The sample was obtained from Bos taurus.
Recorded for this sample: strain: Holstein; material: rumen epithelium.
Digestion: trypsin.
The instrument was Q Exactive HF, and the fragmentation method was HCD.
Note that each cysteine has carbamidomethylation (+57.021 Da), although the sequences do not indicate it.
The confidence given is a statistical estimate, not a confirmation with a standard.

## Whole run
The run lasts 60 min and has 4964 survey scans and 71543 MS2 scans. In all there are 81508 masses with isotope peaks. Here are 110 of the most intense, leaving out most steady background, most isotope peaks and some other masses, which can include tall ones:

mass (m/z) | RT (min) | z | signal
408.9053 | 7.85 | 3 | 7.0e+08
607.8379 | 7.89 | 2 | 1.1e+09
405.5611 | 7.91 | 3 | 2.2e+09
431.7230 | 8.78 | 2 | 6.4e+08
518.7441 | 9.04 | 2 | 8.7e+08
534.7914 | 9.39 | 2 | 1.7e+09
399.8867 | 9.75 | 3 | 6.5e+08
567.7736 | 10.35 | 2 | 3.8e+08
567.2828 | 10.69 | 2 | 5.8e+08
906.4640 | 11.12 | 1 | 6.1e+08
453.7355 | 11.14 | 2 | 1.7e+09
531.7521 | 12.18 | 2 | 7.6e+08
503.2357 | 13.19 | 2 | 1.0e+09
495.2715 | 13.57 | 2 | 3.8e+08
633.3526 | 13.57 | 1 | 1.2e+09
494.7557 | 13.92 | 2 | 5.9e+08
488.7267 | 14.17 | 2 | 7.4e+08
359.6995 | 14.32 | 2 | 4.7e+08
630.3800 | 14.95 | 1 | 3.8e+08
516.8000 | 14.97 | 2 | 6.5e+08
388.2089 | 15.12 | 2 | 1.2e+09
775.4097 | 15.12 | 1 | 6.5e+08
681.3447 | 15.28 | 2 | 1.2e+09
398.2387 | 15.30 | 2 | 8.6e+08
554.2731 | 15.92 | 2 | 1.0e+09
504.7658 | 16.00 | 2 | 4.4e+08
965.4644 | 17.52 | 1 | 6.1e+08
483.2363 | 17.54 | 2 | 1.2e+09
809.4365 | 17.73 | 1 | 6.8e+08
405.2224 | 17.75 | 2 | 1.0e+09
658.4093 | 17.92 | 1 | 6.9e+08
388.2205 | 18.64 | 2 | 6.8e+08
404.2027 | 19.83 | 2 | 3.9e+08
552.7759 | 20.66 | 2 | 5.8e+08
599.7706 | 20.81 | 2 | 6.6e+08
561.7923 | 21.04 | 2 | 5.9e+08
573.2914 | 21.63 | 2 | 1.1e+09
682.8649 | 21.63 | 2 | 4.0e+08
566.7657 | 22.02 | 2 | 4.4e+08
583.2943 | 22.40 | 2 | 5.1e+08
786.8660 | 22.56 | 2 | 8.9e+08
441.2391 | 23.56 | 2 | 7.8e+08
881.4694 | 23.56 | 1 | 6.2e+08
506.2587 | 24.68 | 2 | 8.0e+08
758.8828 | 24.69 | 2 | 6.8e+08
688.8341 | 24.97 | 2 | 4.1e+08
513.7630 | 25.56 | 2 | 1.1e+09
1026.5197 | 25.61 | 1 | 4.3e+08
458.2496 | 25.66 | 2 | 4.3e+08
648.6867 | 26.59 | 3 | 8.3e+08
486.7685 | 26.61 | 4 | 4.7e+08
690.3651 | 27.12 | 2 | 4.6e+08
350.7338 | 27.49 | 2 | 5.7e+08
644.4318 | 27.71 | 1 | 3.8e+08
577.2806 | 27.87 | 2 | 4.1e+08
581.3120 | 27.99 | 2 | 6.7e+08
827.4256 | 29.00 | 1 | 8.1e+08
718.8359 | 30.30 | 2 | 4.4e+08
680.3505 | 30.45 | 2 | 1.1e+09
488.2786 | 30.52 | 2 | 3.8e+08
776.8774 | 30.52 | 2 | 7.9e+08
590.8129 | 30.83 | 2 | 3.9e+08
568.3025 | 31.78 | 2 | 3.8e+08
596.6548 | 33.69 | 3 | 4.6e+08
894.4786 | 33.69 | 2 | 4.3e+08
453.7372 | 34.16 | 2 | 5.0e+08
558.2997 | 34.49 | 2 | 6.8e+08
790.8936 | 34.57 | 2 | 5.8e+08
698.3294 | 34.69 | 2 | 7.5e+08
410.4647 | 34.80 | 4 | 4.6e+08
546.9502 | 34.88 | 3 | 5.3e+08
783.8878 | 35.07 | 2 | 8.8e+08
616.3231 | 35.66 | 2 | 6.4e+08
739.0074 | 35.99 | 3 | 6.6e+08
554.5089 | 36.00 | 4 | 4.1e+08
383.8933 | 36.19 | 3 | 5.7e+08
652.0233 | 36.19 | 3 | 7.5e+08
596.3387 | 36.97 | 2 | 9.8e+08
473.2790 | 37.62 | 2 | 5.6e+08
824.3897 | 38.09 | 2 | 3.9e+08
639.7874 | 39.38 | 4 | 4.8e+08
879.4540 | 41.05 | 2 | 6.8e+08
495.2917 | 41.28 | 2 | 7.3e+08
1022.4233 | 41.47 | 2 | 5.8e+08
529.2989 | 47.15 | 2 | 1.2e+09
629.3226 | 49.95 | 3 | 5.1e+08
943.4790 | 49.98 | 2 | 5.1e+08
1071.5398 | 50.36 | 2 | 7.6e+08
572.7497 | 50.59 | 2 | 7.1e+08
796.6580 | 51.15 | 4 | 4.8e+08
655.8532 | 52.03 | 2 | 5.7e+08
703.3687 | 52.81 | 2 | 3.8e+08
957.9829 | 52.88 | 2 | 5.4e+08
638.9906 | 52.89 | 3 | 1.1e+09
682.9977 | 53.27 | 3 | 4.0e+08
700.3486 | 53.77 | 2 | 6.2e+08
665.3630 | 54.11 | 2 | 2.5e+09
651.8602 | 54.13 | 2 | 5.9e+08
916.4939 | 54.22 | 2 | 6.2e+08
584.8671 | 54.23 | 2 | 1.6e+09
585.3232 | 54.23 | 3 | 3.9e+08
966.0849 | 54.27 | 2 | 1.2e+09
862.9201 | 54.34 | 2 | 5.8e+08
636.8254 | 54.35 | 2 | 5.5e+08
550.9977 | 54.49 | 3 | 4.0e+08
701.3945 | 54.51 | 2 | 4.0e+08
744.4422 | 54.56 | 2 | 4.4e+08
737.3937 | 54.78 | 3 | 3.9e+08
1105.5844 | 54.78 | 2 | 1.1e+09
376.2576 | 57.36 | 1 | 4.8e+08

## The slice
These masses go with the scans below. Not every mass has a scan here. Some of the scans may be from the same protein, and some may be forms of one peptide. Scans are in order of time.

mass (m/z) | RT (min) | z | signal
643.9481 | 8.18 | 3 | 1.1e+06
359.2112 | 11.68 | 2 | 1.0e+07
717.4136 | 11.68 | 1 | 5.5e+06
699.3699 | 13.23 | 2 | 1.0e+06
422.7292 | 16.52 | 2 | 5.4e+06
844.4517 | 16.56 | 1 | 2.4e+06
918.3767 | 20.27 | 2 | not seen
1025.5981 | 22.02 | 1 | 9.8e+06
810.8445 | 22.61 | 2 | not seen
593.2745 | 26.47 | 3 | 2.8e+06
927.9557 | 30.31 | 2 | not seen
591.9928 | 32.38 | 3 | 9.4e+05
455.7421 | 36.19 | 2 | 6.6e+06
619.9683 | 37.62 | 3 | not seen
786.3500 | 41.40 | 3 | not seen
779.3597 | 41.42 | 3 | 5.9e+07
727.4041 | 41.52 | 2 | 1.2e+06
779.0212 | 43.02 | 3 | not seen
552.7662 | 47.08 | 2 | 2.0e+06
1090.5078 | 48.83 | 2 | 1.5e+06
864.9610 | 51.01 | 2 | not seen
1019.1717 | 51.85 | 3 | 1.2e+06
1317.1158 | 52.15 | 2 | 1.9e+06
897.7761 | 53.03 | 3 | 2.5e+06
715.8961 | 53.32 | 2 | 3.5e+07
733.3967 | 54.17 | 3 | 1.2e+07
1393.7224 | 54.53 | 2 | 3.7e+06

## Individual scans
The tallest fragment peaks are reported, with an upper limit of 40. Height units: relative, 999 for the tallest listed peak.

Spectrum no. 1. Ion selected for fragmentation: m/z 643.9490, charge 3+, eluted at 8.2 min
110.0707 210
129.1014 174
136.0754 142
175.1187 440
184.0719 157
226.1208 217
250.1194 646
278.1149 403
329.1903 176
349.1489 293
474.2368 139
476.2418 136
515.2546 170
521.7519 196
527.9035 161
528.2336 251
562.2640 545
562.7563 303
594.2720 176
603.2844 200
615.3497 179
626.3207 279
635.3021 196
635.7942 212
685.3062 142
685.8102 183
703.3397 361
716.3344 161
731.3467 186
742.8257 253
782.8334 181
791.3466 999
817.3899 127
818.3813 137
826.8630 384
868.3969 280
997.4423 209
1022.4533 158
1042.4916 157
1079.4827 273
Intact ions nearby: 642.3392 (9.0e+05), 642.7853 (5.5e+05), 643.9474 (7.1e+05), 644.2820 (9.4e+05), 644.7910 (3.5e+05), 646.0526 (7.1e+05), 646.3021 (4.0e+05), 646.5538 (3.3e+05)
Labelled peaks: {"110.07": "Imm-H", "136.08": "Imm-Y", "175.12": "y1+", "250.12": "a2+", "278.11": "b2+", "349.15": "b3+", "474.24": "y4+", "527.90": "y13+++", "528.23": "y13+++ 13C", "603.28": "y5+", "685.31": "y11++", "685.81": "y11++ 13C", "731.35": "y6+", "742.83": "y12++", "782.83": "y13-NH3++", "791.35": "y13++", "826.86": "y14++", "868.40": "y7+", "997.44": "y8+"}
First choice: NYAPDEDKEHQEANNR
Chance of being right: 99%
Runners-up: none close
From: Multidrug resistance-associated protein 1 (ABCC3, F1N3Y6)

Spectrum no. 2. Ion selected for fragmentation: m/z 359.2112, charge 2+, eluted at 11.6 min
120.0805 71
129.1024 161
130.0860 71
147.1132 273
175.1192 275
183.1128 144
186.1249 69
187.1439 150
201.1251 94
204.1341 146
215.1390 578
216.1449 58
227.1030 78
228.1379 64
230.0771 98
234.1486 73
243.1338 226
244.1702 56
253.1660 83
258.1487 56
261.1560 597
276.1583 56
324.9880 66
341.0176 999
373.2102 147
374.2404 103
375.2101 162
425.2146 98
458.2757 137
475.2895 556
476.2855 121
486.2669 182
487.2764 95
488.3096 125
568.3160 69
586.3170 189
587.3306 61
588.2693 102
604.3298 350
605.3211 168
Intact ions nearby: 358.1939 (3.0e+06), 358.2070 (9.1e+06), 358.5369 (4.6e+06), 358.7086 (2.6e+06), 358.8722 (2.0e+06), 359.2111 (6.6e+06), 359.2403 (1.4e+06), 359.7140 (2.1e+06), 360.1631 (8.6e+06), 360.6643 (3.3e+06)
Labelled peaks: {"129.10": "y1-H2O+", "130.09": "y1-NH3+", "147.11": "y1+", "186.12": "y2-H2O+", "204.13": "y2+", "215.14": "a2+", "216.14": "a2+ 13C", "243.13": "b2+", "261.16": "y3+", "374.24": "y4+", "475.29": "y5+", "586.32": "y6-H2O+", "604.33": "y6+"}
First choice: LETIGGK
Chance of being right: 99%
Runners-up: none close
From: Periostin (POSTN, D1Z308)

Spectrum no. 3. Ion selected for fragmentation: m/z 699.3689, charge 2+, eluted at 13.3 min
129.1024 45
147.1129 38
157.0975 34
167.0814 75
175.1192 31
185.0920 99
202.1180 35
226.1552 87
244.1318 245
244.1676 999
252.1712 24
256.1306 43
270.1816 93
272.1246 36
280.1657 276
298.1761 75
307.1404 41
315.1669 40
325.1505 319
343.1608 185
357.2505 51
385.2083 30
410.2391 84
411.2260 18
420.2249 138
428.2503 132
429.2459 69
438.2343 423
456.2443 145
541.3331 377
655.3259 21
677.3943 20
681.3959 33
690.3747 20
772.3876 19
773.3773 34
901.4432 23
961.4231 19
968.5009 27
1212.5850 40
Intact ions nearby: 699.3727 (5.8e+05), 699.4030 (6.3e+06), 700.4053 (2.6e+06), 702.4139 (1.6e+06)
Labelled peaks: {"129.10": "y1-H2O+", "147.11": "y1+", "315.17": "y3-NH3+", "429.25": "y4+", "690.37": "prec-NH3++", "772.39": "b7+", "968.50": "b9+"}
First choice: KGQESLEPVPGQK isolated at M+1
Chance of being right: 25%
Runners-up: KGQ(+0.98)ESLEPVPGQK [10%]; RRDIMAAPSPQR [5%]
From: Translation initiation factor eIF2B subunit gamma (EIF2B3, A5PJI7), if the peptide is right

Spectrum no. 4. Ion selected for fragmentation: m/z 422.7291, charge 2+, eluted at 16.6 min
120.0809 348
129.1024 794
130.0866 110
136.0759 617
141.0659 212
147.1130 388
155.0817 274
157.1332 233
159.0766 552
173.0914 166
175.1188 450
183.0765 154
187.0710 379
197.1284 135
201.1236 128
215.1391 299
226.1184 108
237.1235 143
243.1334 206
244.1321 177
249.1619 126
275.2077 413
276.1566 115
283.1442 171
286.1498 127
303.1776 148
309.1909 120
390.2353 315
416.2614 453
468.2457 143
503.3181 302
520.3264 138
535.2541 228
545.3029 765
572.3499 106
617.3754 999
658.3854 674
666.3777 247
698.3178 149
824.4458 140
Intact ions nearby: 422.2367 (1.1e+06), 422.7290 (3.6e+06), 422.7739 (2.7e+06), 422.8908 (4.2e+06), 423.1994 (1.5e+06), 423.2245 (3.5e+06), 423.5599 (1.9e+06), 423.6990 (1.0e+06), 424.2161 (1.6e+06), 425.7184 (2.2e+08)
Labelled peaks: {"159.08": "a2+", "175.12": "y1+", "187.07": "b2+", "286.15": "y2-NH3+", "303.18": "y2+", "416.26": "y3+", "545.30": "y4+", "658.39": "y5+"}
First choice: GELEIQR
Chance of being right: 90%
Runners-up: none close
From: Adenine phosphoribosyltransferase (APRT, Q56JW4)

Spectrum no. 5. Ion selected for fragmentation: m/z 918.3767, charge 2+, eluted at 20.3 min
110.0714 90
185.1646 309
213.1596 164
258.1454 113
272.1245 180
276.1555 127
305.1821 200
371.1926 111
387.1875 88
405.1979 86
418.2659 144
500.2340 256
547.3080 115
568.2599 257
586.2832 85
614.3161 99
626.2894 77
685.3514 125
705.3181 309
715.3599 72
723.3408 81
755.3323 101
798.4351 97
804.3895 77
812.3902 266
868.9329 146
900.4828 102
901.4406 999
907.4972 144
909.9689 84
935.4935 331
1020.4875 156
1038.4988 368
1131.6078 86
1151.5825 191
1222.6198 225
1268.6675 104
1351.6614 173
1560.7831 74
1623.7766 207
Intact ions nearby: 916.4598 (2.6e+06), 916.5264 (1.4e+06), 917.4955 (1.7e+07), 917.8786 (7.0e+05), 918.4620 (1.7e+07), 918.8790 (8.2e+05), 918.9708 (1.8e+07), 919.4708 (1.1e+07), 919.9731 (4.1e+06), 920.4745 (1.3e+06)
Labelled peaks: {"110.07": "Imm-H"}
First choice: ECAGHFEQMASGSMHR isolated at M+1
Chance of being right: 40%
Runners-up: QCM(+15.99)SCCQFAVETIGK isolated at M+1 [5%]
From: Sulfhydryl oxidase (QSOX1, F1MM32), if the peptide is right

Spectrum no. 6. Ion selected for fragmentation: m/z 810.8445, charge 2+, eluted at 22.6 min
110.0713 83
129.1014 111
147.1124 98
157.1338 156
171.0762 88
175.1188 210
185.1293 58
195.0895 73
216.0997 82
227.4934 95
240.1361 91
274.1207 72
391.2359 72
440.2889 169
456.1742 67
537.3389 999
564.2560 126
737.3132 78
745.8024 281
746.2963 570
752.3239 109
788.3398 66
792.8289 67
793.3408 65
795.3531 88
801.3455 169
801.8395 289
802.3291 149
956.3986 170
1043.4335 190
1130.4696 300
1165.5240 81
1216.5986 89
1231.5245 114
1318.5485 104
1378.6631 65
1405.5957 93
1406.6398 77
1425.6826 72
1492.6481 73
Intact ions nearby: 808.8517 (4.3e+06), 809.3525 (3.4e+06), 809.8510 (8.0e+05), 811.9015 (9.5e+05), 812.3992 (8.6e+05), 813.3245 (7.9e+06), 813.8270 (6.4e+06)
Labelled peaks: {"175.12": "y1+", "216.10": "b2+", "564.26": "y6+", "752.32": "y8+", "801.84": "prec-H2O++", "802.33": "prec-NH3++", "956.40": "y10+", "1043.43": "y11+", "1130.47": "y12+", "1231.52": "y13+", "1318.55": "y14+", "1405.60": "y15+"}
First choice: QSSSTSSFGGMGGGSMR
Chance of being right: 99%
Runners-up: none close
From: Keratin, type I cytoskeletal 19 (KRT19, P08728) (or a close relative)

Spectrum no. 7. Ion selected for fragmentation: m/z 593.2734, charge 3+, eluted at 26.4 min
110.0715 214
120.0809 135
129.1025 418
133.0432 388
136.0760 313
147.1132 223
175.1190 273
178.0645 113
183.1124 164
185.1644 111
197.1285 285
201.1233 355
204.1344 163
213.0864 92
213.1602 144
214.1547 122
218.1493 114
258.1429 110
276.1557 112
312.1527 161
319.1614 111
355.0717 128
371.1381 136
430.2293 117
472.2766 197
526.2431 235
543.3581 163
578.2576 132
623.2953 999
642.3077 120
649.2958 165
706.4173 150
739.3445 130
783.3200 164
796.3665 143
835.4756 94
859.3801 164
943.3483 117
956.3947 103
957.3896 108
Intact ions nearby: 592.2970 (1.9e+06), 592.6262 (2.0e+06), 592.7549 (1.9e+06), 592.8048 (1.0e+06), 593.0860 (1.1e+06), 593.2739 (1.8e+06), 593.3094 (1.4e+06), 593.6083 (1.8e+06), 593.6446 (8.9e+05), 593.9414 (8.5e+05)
Labelled peaks: {"133.04": "Imm-C(cam)", "136.08": "Imm-Y", "175.12": "y1+", "312.15": "y5++", "526.24": "y4+", "543.36": "b5+", "578.26": "b9++", "623.30": "y5+", "706.42": "b6+", "783.32": "y6+", "943.35": "y7+"}
First choice: KTTVLYECCPGYMR
Chance of being right: 99%
Runners-up: none close
From: Periostin (POSTN, D1Z308)

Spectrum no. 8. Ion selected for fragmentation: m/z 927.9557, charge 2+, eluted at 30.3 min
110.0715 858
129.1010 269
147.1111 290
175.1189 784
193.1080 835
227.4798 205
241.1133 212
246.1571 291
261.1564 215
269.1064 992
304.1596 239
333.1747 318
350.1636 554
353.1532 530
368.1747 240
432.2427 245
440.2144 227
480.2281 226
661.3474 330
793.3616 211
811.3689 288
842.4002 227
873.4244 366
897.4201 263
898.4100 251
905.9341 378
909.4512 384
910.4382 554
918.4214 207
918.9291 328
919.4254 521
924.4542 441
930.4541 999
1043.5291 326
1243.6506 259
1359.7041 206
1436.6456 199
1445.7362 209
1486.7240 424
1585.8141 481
Labelled peaks: {"110.07": "Imm-H", "129.10": "y1-H2O+", "147.11": "y1+", "241.11": "a2+", "269.11": "b2+", "333.17": "y3+", "350.16": "b3-H2O+", "368.17": "b3+", "432.24": "y4+", "661.35": "y6+", "793.36": "b8-H2O+", "811.37": "b8+", "873.42": "y8+", "918.93": "prec-NH3++", "919.43": "prec-NH3++ 13C", "924.45": "b9+", "930.45": "y9+", "1043.53": "y10+", "1243.65": "y12+", "1486.72": "y15+", "1585.81": "y16+"}
First choice: HMVGADSLIGPDTQVGEK isolated at M+1
Chance of being right: 99%
Runners-up: none close
From: Translation initiation factor eIF2B subunit gamma (EIF2B3, A5PJI7)

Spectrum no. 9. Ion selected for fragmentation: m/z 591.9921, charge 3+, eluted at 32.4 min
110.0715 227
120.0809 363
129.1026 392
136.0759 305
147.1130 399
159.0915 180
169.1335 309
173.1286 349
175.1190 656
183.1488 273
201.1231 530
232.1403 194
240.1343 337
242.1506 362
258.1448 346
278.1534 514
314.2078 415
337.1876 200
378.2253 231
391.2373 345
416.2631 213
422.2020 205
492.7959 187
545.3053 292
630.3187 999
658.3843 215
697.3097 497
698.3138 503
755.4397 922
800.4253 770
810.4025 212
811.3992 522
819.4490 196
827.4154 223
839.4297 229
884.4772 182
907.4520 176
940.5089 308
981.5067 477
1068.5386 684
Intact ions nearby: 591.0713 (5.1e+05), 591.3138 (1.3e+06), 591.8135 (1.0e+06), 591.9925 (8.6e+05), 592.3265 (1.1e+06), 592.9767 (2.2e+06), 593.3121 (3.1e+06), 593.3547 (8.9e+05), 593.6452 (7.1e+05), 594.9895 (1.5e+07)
Labelled peaks: {"110.07": "Imm-H", "175.12": "y1+", "242.15": "b2+", "378.23": "y7++", "416.26": "y4+", "545.31": "y5+", "658.38": "y6+", "755.44": "y7+", "800.43": "b16++", "819.45": "b8+", "884.48": "y8+"}
First choice: LQHAVAQAAEPLEGALR
Chance of being right: 99%
Runners-up: none close
From: Cysteine--tRNA ligase, cytoplasmic (CARS1, A0AAF6DLF4)

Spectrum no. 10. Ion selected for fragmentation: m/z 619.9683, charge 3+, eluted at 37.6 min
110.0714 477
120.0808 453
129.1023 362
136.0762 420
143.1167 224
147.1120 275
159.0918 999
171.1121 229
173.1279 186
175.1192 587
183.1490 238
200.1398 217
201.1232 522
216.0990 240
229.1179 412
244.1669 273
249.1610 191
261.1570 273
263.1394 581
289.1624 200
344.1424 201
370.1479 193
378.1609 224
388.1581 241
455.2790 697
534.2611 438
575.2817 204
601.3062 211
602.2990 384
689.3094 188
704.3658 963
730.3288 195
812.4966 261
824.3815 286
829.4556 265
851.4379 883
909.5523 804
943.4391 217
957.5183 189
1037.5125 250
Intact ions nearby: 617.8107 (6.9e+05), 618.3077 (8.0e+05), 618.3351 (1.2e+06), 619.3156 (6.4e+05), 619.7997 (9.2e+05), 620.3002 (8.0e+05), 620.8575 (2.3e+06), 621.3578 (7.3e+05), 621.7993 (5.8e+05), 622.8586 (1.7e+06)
Labelled peaks: {"120.08": "Imm-F", "129.10": "y1-H2O+", "136.08": "Imm-Y", "147.11": "y1+", "183.15": "a2+", "602.30": "y10++", "824.38": "y14++", "943.44": "y8+"}
First choice: IPPSEMFLSESDKYSK
Chance of being right: 90%
Runners-up: none close
From: Cysteine--tRNA ligase, cytoplasmic (CARS1, A0AAF6DLF4)
Probably co-isolated: NSWFGISGSQR [z=2] - y1+ 175.12, y5+ 534.26, y7+ 704.37, y8+ 851.44, y9+ 1037.51

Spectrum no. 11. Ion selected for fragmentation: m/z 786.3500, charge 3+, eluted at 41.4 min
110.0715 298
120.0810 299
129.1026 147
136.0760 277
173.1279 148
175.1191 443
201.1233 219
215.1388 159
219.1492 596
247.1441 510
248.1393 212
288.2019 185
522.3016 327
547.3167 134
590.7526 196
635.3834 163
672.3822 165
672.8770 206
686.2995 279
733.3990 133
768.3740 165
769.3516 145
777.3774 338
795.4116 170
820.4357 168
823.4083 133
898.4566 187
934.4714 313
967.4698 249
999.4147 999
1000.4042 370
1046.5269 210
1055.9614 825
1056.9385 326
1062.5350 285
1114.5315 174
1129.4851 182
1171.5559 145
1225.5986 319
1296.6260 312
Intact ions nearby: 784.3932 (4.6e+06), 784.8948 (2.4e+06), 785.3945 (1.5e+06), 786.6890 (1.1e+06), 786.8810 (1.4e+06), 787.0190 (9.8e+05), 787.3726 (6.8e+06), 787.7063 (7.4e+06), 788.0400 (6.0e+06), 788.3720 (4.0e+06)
Labelled peaks: {"110.07": "Imm-H", "120.08": "Imm-F", "175.12": "y1+", "219.15": "a2+", "247.14": "b2+", "686.30": "y5+", "898.46": "y7+", "999.41": "y17++", "1055.96": "y18++", "1114.53": "y9+", "1129.49": "y19++"}
First choice: VFIGQECIGGCTDLVNMHER with a sodium ion in place of a proton (+21.982 Da); the site is not settled
Chance of being right: 40%
Runners-up: none close
From: Glutaredoxin-1 (GLRX, P10575), if the peptide is right

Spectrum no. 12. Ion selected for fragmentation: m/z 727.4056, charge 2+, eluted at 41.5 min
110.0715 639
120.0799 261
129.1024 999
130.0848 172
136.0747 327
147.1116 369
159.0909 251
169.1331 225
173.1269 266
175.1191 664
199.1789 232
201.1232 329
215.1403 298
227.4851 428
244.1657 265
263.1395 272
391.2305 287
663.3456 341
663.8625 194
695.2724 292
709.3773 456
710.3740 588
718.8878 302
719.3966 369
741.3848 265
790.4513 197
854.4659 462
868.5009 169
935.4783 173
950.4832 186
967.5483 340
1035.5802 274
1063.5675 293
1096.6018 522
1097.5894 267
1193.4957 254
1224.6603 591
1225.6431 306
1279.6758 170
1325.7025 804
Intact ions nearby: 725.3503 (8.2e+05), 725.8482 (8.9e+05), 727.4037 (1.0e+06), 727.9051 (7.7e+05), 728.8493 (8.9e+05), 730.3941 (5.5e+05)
Labelled peaks: no ion series assigned
First choice: no reliable match

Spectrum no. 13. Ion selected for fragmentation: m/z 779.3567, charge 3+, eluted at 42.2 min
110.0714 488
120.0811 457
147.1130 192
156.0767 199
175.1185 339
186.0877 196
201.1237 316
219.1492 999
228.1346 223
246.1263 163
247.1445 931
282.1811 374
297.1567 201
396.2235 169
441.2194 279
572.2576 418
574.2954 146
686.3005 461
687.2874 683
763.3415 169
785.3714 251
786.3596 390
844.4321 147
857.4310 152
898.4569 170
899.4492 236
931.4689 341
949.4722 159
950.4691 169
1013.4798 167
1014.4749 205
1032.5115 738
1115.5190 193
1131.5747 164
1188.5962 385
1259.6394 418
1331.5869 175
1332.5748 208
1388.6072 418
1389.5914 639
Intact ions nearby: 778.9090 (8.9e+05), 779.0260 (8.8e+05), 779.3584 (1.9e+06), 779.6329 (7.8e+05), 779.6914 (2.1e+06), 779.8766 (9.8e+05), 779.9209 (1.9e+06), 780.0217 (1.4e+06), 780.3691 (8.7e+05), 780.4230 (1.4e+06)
Labelled peaks: {"110.07": "Imm-H", "120.08": "Imm-F", "175.12": "y1+", "186.09": "internal-GQ", "219.15": "a2+", "228.13": "internal-IGG", "247.14": "b2+", "441.22": "y3+", "572.26": "y4+", "686.30": "y12-H2O++", "687.29": "y5+", "786.36": "y6+", "899.45": "y7+", "1014.47": "y8+", "1115.52": "y9+", "1332.57": "y11+", "1389.59": "y12+"}
First choice: VFIGQECIGGCTDLVN(+0.98)MHER
Chance of being right: 90%
Runners-up: none close
From: Glutaredoxin-1 (GLRX, P10575)

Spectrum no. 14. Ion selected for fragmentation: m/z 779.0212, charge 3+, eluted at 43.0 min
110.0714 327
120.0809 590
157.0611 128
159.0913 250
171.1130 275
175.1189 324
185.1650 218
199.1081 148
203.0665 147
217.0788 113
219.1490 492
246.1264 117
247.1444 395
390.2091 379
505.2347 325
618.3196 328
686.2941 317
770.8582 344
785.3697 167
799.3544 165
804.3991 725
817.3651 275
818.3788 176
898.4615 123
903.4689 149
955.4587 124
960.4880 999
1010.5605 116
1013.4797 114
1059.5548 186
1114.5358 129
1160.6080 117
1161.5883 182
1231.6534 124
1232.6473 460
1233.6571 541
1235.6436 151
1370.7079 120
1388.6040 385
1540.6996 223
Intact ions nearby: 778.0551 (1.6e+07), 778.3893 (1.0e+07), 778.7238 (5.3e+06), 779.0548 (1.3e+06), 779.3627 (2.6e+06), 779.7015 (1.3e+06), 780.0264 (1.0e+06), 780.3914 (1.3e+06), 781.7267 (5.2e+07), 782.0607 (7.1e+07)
Against scan 13, this peptide measures about 1.01 Da lighter. Recurring here: that scan's b2+ and y1+. Shifted by that mass: that scan's y5+ to 686.29, y6+ to 785.37, y7+ to 898.46, y8+ to 1013.48, y9+ to 1114.54.
Labelled peaks: {"110.07": "Imm-H", "120.08": "Imm-F", "175.12": "y1+", "219.15": "a2+", "247.14": "b2+", "686.29": "y5+", "785.37": "y6+", "817.37": "b7-NH3+", "898.46": "y7+", "1013.48": "y8+", "1114.54": "y9+", "1388.60": "y12+"}
First choice: VFIGQECIGGCTDLVNMHER
Chance of being right: 90%
Runners-up: none close
From: Glutaredoxin-1 (GLRX, P10575)

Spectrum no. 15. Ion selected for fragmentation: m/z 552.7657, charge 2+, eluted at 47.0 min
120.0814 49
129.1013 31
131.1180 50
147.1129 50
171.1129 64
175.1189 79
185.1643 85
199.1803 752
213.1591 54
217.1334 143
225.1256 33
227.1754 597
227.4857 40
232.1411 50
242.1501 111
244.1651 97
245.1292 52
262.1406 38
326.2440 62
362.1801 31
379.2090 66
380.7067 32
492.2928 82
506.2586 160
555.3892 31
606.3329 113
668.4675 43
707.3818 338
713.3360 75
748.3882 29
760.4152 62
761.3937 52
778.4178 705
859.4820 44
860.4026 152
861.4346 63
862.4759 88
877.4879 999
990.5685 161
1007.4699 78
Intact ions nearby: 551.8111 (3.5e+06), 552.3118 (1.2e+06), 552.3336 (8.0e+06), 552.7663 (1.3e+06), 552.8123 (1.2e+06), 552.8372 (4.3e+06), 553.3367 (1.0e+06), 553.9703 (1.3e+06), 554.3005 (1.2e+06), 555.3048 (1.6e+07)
Labelled peaks: {"120.08": "Imm-F", "175.12": "y1+", "217.13": "a2+", "232.14": "y2+", "245.13": "b2+", "362.18": "y3-NH3+", "379.21": "y3+", "713.34": "y6+", "860.40": "y7+", "1007.47": "y8+"}
First choice: PFFGYNFGR
Chance of being right: 90%
Runners-up: none close

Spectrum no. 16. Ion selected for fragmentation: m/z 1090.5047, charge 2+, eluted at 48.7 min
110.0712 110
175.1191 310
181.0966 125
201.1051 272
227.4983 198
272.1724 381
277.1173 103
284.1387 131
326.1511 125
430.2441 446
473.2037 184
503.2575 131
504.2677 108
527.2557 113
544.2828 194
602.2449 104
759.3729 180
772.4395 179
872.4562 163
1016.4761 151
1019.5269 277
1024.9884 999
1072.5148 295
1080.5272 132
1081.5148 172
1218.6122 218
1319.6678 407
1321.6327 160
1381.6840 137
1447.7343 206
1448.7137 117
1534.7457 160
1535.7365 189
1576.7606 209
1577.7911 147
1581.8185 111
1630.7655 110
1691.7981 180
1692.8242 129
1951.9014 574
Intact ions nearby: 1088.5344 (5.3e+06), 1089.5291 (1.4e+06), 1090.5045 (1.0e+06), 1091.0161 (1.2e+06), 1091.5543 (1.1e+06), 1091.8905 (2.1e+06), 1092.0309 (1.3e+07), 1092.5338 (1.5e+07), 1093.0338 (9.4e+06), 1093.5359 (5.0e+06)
Labelled peaks: {"175.12": "y1+", "201.11": "a2+", "326.15": "b3+", "473.20": "internal-PPYD", "503.26": "y4+", "602.24": "internal-PPYDE", "759.37": "y7+", "872.46": "y8+", "1016.48": "y18-NH3++", "1019.53": "y9+", "1024.99": "y18++", "1081.51": "prec-H2O++", "1218.61": "y11+", "1319.67": "y12+", "1447.73": "y13+", "1576.76": "y14+", "1691.80": "y15+", "1951.90": "y17+"}
First choice: MPPYDEQTQAFINAAQEAR
Chance of being right: 99%
Runners-up: none close
From: Glucosidase 2 subunit beta (PRKCSH, Q28034)

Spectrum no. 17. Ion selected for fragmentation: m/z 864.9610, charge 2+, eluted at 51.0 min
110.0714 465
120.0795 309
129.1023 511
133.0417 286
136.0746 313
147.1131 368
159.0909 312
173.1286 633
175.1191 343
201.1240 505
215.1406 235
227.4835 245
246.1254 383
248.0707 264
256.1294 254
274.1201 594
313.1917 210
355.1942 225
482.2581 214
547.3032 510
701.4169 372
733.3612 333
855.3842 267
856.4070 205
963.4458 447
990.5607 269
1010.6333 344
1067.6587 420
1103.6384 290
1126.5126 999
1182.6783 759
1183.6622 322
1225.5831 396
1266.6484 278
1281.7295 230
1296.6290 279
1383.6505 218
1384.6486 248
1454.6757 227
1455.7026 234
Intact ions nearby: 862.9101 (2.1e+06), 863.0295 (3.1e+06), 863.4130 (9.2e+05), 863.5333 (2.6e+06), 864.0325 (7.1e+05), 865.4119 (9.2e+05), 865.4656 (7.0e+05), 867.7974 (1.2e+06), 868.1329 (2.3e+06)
Labelled peaks: {"129.10": "y1-H2O+", "133.04": "Imm-C(cam)", "147.11": "y1+", "173.13": "a2+", "201.12": "b2+", "701.42": "y6+", "1010.63": "y9+", "1067.66": "y10+", "1182.68": "y11+", "1281.73": "y12+"}
First choice: TVCSVN(+0.98)GPLVVLDQVK
Chance of being right: 90%
Runners-up: none close
From: V-type proton ATPase subunit B, kidney isoform (ATP6V1B1, P31407)

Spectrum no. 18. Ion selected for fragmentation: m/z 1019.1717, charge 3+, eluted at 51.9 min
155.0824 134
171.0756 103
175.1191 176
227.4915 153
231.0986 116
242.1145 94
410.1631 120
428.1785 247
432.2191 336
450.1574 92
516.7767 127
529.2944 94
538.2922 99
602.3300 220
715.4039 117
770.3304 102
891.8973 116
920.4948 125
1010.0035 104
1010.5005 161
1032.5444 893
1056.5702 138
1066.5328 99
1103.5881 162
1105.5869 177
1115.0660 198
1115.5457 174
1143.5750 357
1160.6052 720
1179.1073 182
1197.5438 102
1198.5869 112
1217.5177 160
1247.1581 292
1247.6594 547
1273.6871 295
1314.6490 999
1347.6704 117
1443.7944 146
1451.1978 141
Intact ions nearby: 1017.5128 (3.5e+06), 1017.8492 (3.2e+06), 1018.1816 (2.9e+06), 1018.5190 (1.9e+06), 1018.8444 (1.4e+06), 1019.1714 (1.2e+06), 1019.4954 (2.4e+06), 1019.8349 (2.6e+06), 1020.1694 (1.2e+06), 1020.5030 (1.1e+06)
Labelled peaks: {"175.12": "y1+", "231.10": "b2+", "529.29": "y9-NH3++", "1056.57": "y9-H2O+", "1105.59": "y20++", "1247.16": "y22++", "1247.66": "y22++ 13C", "1273.69": "y23-H2O++"}
First choice: TEMEAPWVVEGSRPPAGWPLKGEVEFR isolated at M+1
Chance of being right: 60%
Runners-up: none close
From: Multidrug resistance-associated protein 1 (ABCC3, F1N3Y6), if the peptide is right

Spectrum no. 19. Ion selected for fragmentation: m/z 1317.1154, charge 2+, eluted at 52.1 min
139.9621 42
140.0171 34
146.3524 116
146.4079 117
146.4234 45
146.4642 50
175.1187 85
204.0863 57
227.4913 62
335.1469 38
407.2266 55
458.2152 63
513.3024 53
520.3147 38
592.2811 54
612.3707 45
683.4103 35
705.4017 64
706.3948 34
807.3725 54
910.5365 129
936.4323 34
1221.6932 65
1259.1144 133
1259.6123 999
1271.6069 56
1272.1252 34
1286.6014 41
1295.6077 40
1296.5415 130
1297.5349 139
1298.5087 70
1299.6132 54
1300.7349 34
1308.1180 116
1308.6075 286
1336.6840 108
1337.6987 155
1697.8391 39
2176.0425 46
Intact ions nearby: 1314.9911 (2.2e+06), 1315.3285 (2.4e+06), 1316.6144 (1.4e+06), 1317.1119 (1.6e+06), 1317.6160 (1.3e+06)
Labelled peaks: {"175.12": "y1+", "335.15": "y2+", "458.22": "b3+", "592.28": "y5+", "807.37": "y7+", "936.43": "y8+", "1221.69": "b11+", "1259.11": "y22++", "1259.61": "y22++ 13C", "1296.54": "y11+", "1297.53": "y11+ 13C", "1308.12": "prec-NH3++", "1336.68": "b12+", "1337.70": "b12+ 13C"}
First choice: DWRPALNLAALDCAEETNSAVCR isolated at M+1
Chance of being right: 90%
Runners-up: none close
From: Sulfhydryl oxidase (QSOX1, F1MM32)

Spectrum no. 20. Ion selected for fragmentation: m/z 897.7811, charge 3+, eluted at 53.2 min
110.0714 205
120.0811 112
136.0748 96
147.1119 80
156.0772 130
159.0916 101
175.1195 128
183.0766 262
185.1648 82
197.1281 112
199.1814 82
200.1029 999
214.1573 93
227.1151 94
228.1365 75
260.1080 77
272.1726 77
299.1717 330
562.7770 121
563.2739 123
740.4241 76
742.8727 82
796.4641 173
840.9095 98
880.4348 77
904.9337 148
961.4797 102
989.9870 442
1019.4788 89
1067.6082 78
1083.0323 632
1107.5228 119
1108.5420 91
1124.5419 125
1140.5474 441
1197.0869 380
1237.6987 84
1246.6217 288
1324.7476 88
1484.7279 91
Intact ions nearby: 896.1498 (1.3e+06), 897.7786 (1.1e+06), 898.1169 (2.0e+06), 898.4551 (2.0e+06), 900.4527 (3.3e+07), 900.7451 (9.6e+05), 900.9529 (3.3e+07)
Labelled peaks: {"110.07": "Imm-H", "159.09": "Imm-W", "175.12": "y1+", "183.08": "b2-NH3+", "200.10": "b2+", "228.14": "internal-QV", "272.17": "y2+", "299.17": "b3+", "562.78": "y9++", "563.27": "y9++ 13C", "840.91": "y13++", "904.93": "y14++", "961.48": "y15++", "989.99": "y16++", "1083.03": "y17++", "1107.52": "y9-NH3+", "1124.54": "y9+", "1197.09": "y19++", "1246.62": "y20++"}
First choice: AQVLDWGLQEQLWPHMEAMRPR
Chance of being right: 99%
Runners-up: none close
From: Inositol-3-phosphate synthase 1 (ISYNA1, Q2NL29)

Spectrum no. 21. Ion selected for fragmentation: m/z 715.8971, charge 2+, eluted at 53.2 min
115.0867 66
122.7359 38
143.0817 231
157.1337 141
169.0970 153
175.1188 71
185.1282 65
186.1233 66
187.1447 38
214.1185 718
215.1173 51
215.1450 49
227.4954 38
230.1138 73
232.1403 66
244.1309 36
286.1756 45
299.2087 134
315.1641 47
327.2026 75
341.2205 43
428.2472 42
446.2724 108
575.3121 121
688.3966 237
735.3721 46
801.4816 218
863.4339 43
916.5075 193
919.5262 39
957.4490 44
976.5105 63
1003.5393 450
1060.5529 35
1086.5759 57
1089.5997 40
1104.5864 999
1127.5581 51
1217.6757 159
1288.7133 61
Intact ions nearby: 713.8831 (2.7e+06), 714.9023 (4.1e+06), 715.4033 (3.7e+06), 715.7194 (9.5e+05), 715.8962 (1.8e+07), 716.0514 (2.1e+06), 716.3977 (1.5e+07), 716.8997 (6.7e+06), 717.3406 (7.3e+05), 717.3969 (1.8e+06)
Labelled peaks: {"115.09": "a2+", "143.08": "b2+", "157.13": "internal-AI-CO", "175.12": "y1+", "185.13": "internal-AI", "186.12": "a3+", "214.12": "b3+", "215.12": "y2-NH3+", "232.14": "y2+", "286.18": "internal-AIT", "299.21": "a4+", "327.20": "b4+", "428.25": "b5+", "446.27": "y4+", "575.31": "y5+", "688.40": "y6+", "801.48": "y7+", "916.51": "y8+", "1003.54": "y9+", "1086.58": "b11+", "1104.59": "y10+", "1217.68": "y11+", "1288.71": "y12+"}
First choice: AAAITSDILETLGR
Chance of being right: 99%
Runners-up: none close
From: Periostin (POSTN, D1Z308)

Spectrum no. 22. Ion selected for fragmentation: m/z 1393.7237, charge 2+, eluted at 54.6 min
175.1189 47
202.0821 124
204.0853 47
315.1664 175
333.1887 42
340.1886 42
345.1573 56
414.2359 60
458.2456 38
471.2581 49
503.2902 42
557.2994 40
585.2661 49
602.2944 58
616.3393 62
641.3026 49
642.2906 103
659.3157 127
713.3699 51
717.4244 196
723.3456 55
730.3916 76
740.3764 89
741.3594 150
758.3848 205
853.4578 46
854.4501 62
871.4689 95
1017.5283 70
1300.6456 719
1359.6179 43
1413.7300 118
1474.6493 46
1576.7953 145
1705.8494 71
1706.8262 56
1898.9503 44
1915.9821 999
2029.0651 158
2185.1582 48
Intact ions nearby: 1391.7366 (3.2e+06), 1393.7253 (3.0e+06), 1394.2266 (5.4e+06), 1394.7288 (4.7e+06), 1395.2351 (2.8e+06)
Labelled peaks: {"175.12": "y1+", "202.08": "b2+", "315.17": "b3+", "333.19": "y3+", "340.19": "internal-PLE", "345.16": "internal-VGMG", "414.24": "b4+", "471.26": "b5+", "503.29": "y5+", "585.27": "b6-NH3+", "602.29": "b6+", "641.30": "b7-H2O+", "642.29": "b7-NH3+", "659.32": "b7+", "717.42": "y7+", "730.39": "a8+", "740.38": "b8-H2O+", "741.36": "b8-NH3+", "758.38": "b8+", "853.46": "b9-H2O+", "854.45": "b9-NH3+", "871.47": "b9+", "1017.53": "y10+", "1300.65": "y13+", "1413.73": "y14+", "1576.80": "y15+", "1705.85": "y16+", "1898.95": "y18-NH3+", "1915.98": "y18+", "2029.07": "y19+", "2185.16": "y21+"}
First choice: SNLVGMGVIPLEYLPGENADTLGLTGR
Chance of being right: 99%
Runners-up: none close
From: Cytoplasmic aconitate hydratase (ACO1, Q0VCU1)

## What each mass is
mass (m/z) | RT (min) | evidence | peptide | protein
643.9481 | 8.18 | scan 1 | NYAPDEDKEHQEANNR | ABCC3
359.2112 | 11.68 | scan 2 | LETIGGK | POSTN
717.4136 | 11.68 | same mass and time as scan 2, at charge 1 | LETIGGK | POSTN
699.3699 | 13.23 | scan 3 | KGQESLEPVPGQK isolated at M+1 (only a guess) | EIF2B3, if the peptide is right
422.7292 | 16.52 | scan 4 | GELEIQR | APRT
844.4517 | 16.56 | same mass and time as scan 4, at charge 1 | GELEIQR | APRT
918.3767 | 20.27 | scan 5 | ECAGHFEQMASGSMHR isolated at M+1 (only a guess) | QSOX1, if the peptide is right
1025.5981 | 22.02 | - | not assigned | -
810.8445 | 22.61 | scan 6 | QSSSTSSFGGMGGGSMR | KRT19 (or a close relative)
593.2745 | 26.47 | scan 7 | KTTVLYECCPGYMR | POSTN
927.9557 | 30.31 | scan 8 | HMVGADSLIGPDTQVGEK isolated at M+1 | EIF2B3
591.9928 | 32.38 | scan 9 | LQHAVAQAAEPLEGALR | CARS1
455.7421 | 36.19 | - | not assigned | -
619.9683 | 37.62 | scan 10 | IPPSEMFLSESDKYSK | CARS1
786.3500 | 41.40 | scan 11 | VFIGQECIGGCTDLVNMHER with a sodium ion in place of a proton (+21.982 Da) (unlocalised) (only a guess) | GLRX, if the peptide is right
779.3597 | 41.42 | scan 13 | VFIGQECIGGCTDLVN(+0.98)MHER | GLRX
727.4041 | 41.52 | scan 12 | not assigned | -
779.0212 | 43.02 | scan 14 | VFIGQECIGGCTDLVNMHER | GLRX
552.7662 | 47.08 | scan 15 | PFFGYNFGR | -
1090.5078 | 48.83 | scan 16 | MPPYDEQTQAFINAAQEAR | PRKCSH
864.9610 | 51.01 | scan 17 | TVCSVN(+0.98)GPLVVLDQVK | ATP6V1B1
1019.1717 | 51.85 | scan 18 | TEMEAPWVVEGSRPPAGWPLKGEVEFR isolated at M+1 (uncertain) | ABCC3, if the peptide is right
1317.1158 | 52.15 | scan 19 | DWRPALNLAALDCAEETNSAVCR isolated at M+1 | QSOX1
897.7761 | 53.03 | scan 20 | AQVLDWGLQEQLWPHMEAMRPR | ISYNA1
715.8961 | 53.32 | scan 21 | AAAITSDILETLGR | POSTN
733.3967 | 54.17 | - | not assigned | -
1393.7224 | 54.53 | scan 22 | SNLVGMGVIPLEYLPGENADTLGLTGR | ACO1

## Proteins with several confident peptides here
- Scans 2, 7 and 21: 3 peptides of Periostin (POSTN, D1Z308). These scans cover residues 72-85, 252-265 and 449-455 of its 836 residues.
- Scans 9 and 10: 2 peptides of Cysteine--tRNA ligase, cytoplasmic (CARS1, A0AAF6DLF4). These scans cover residues 239-255 and 780-795 of its 843 residues.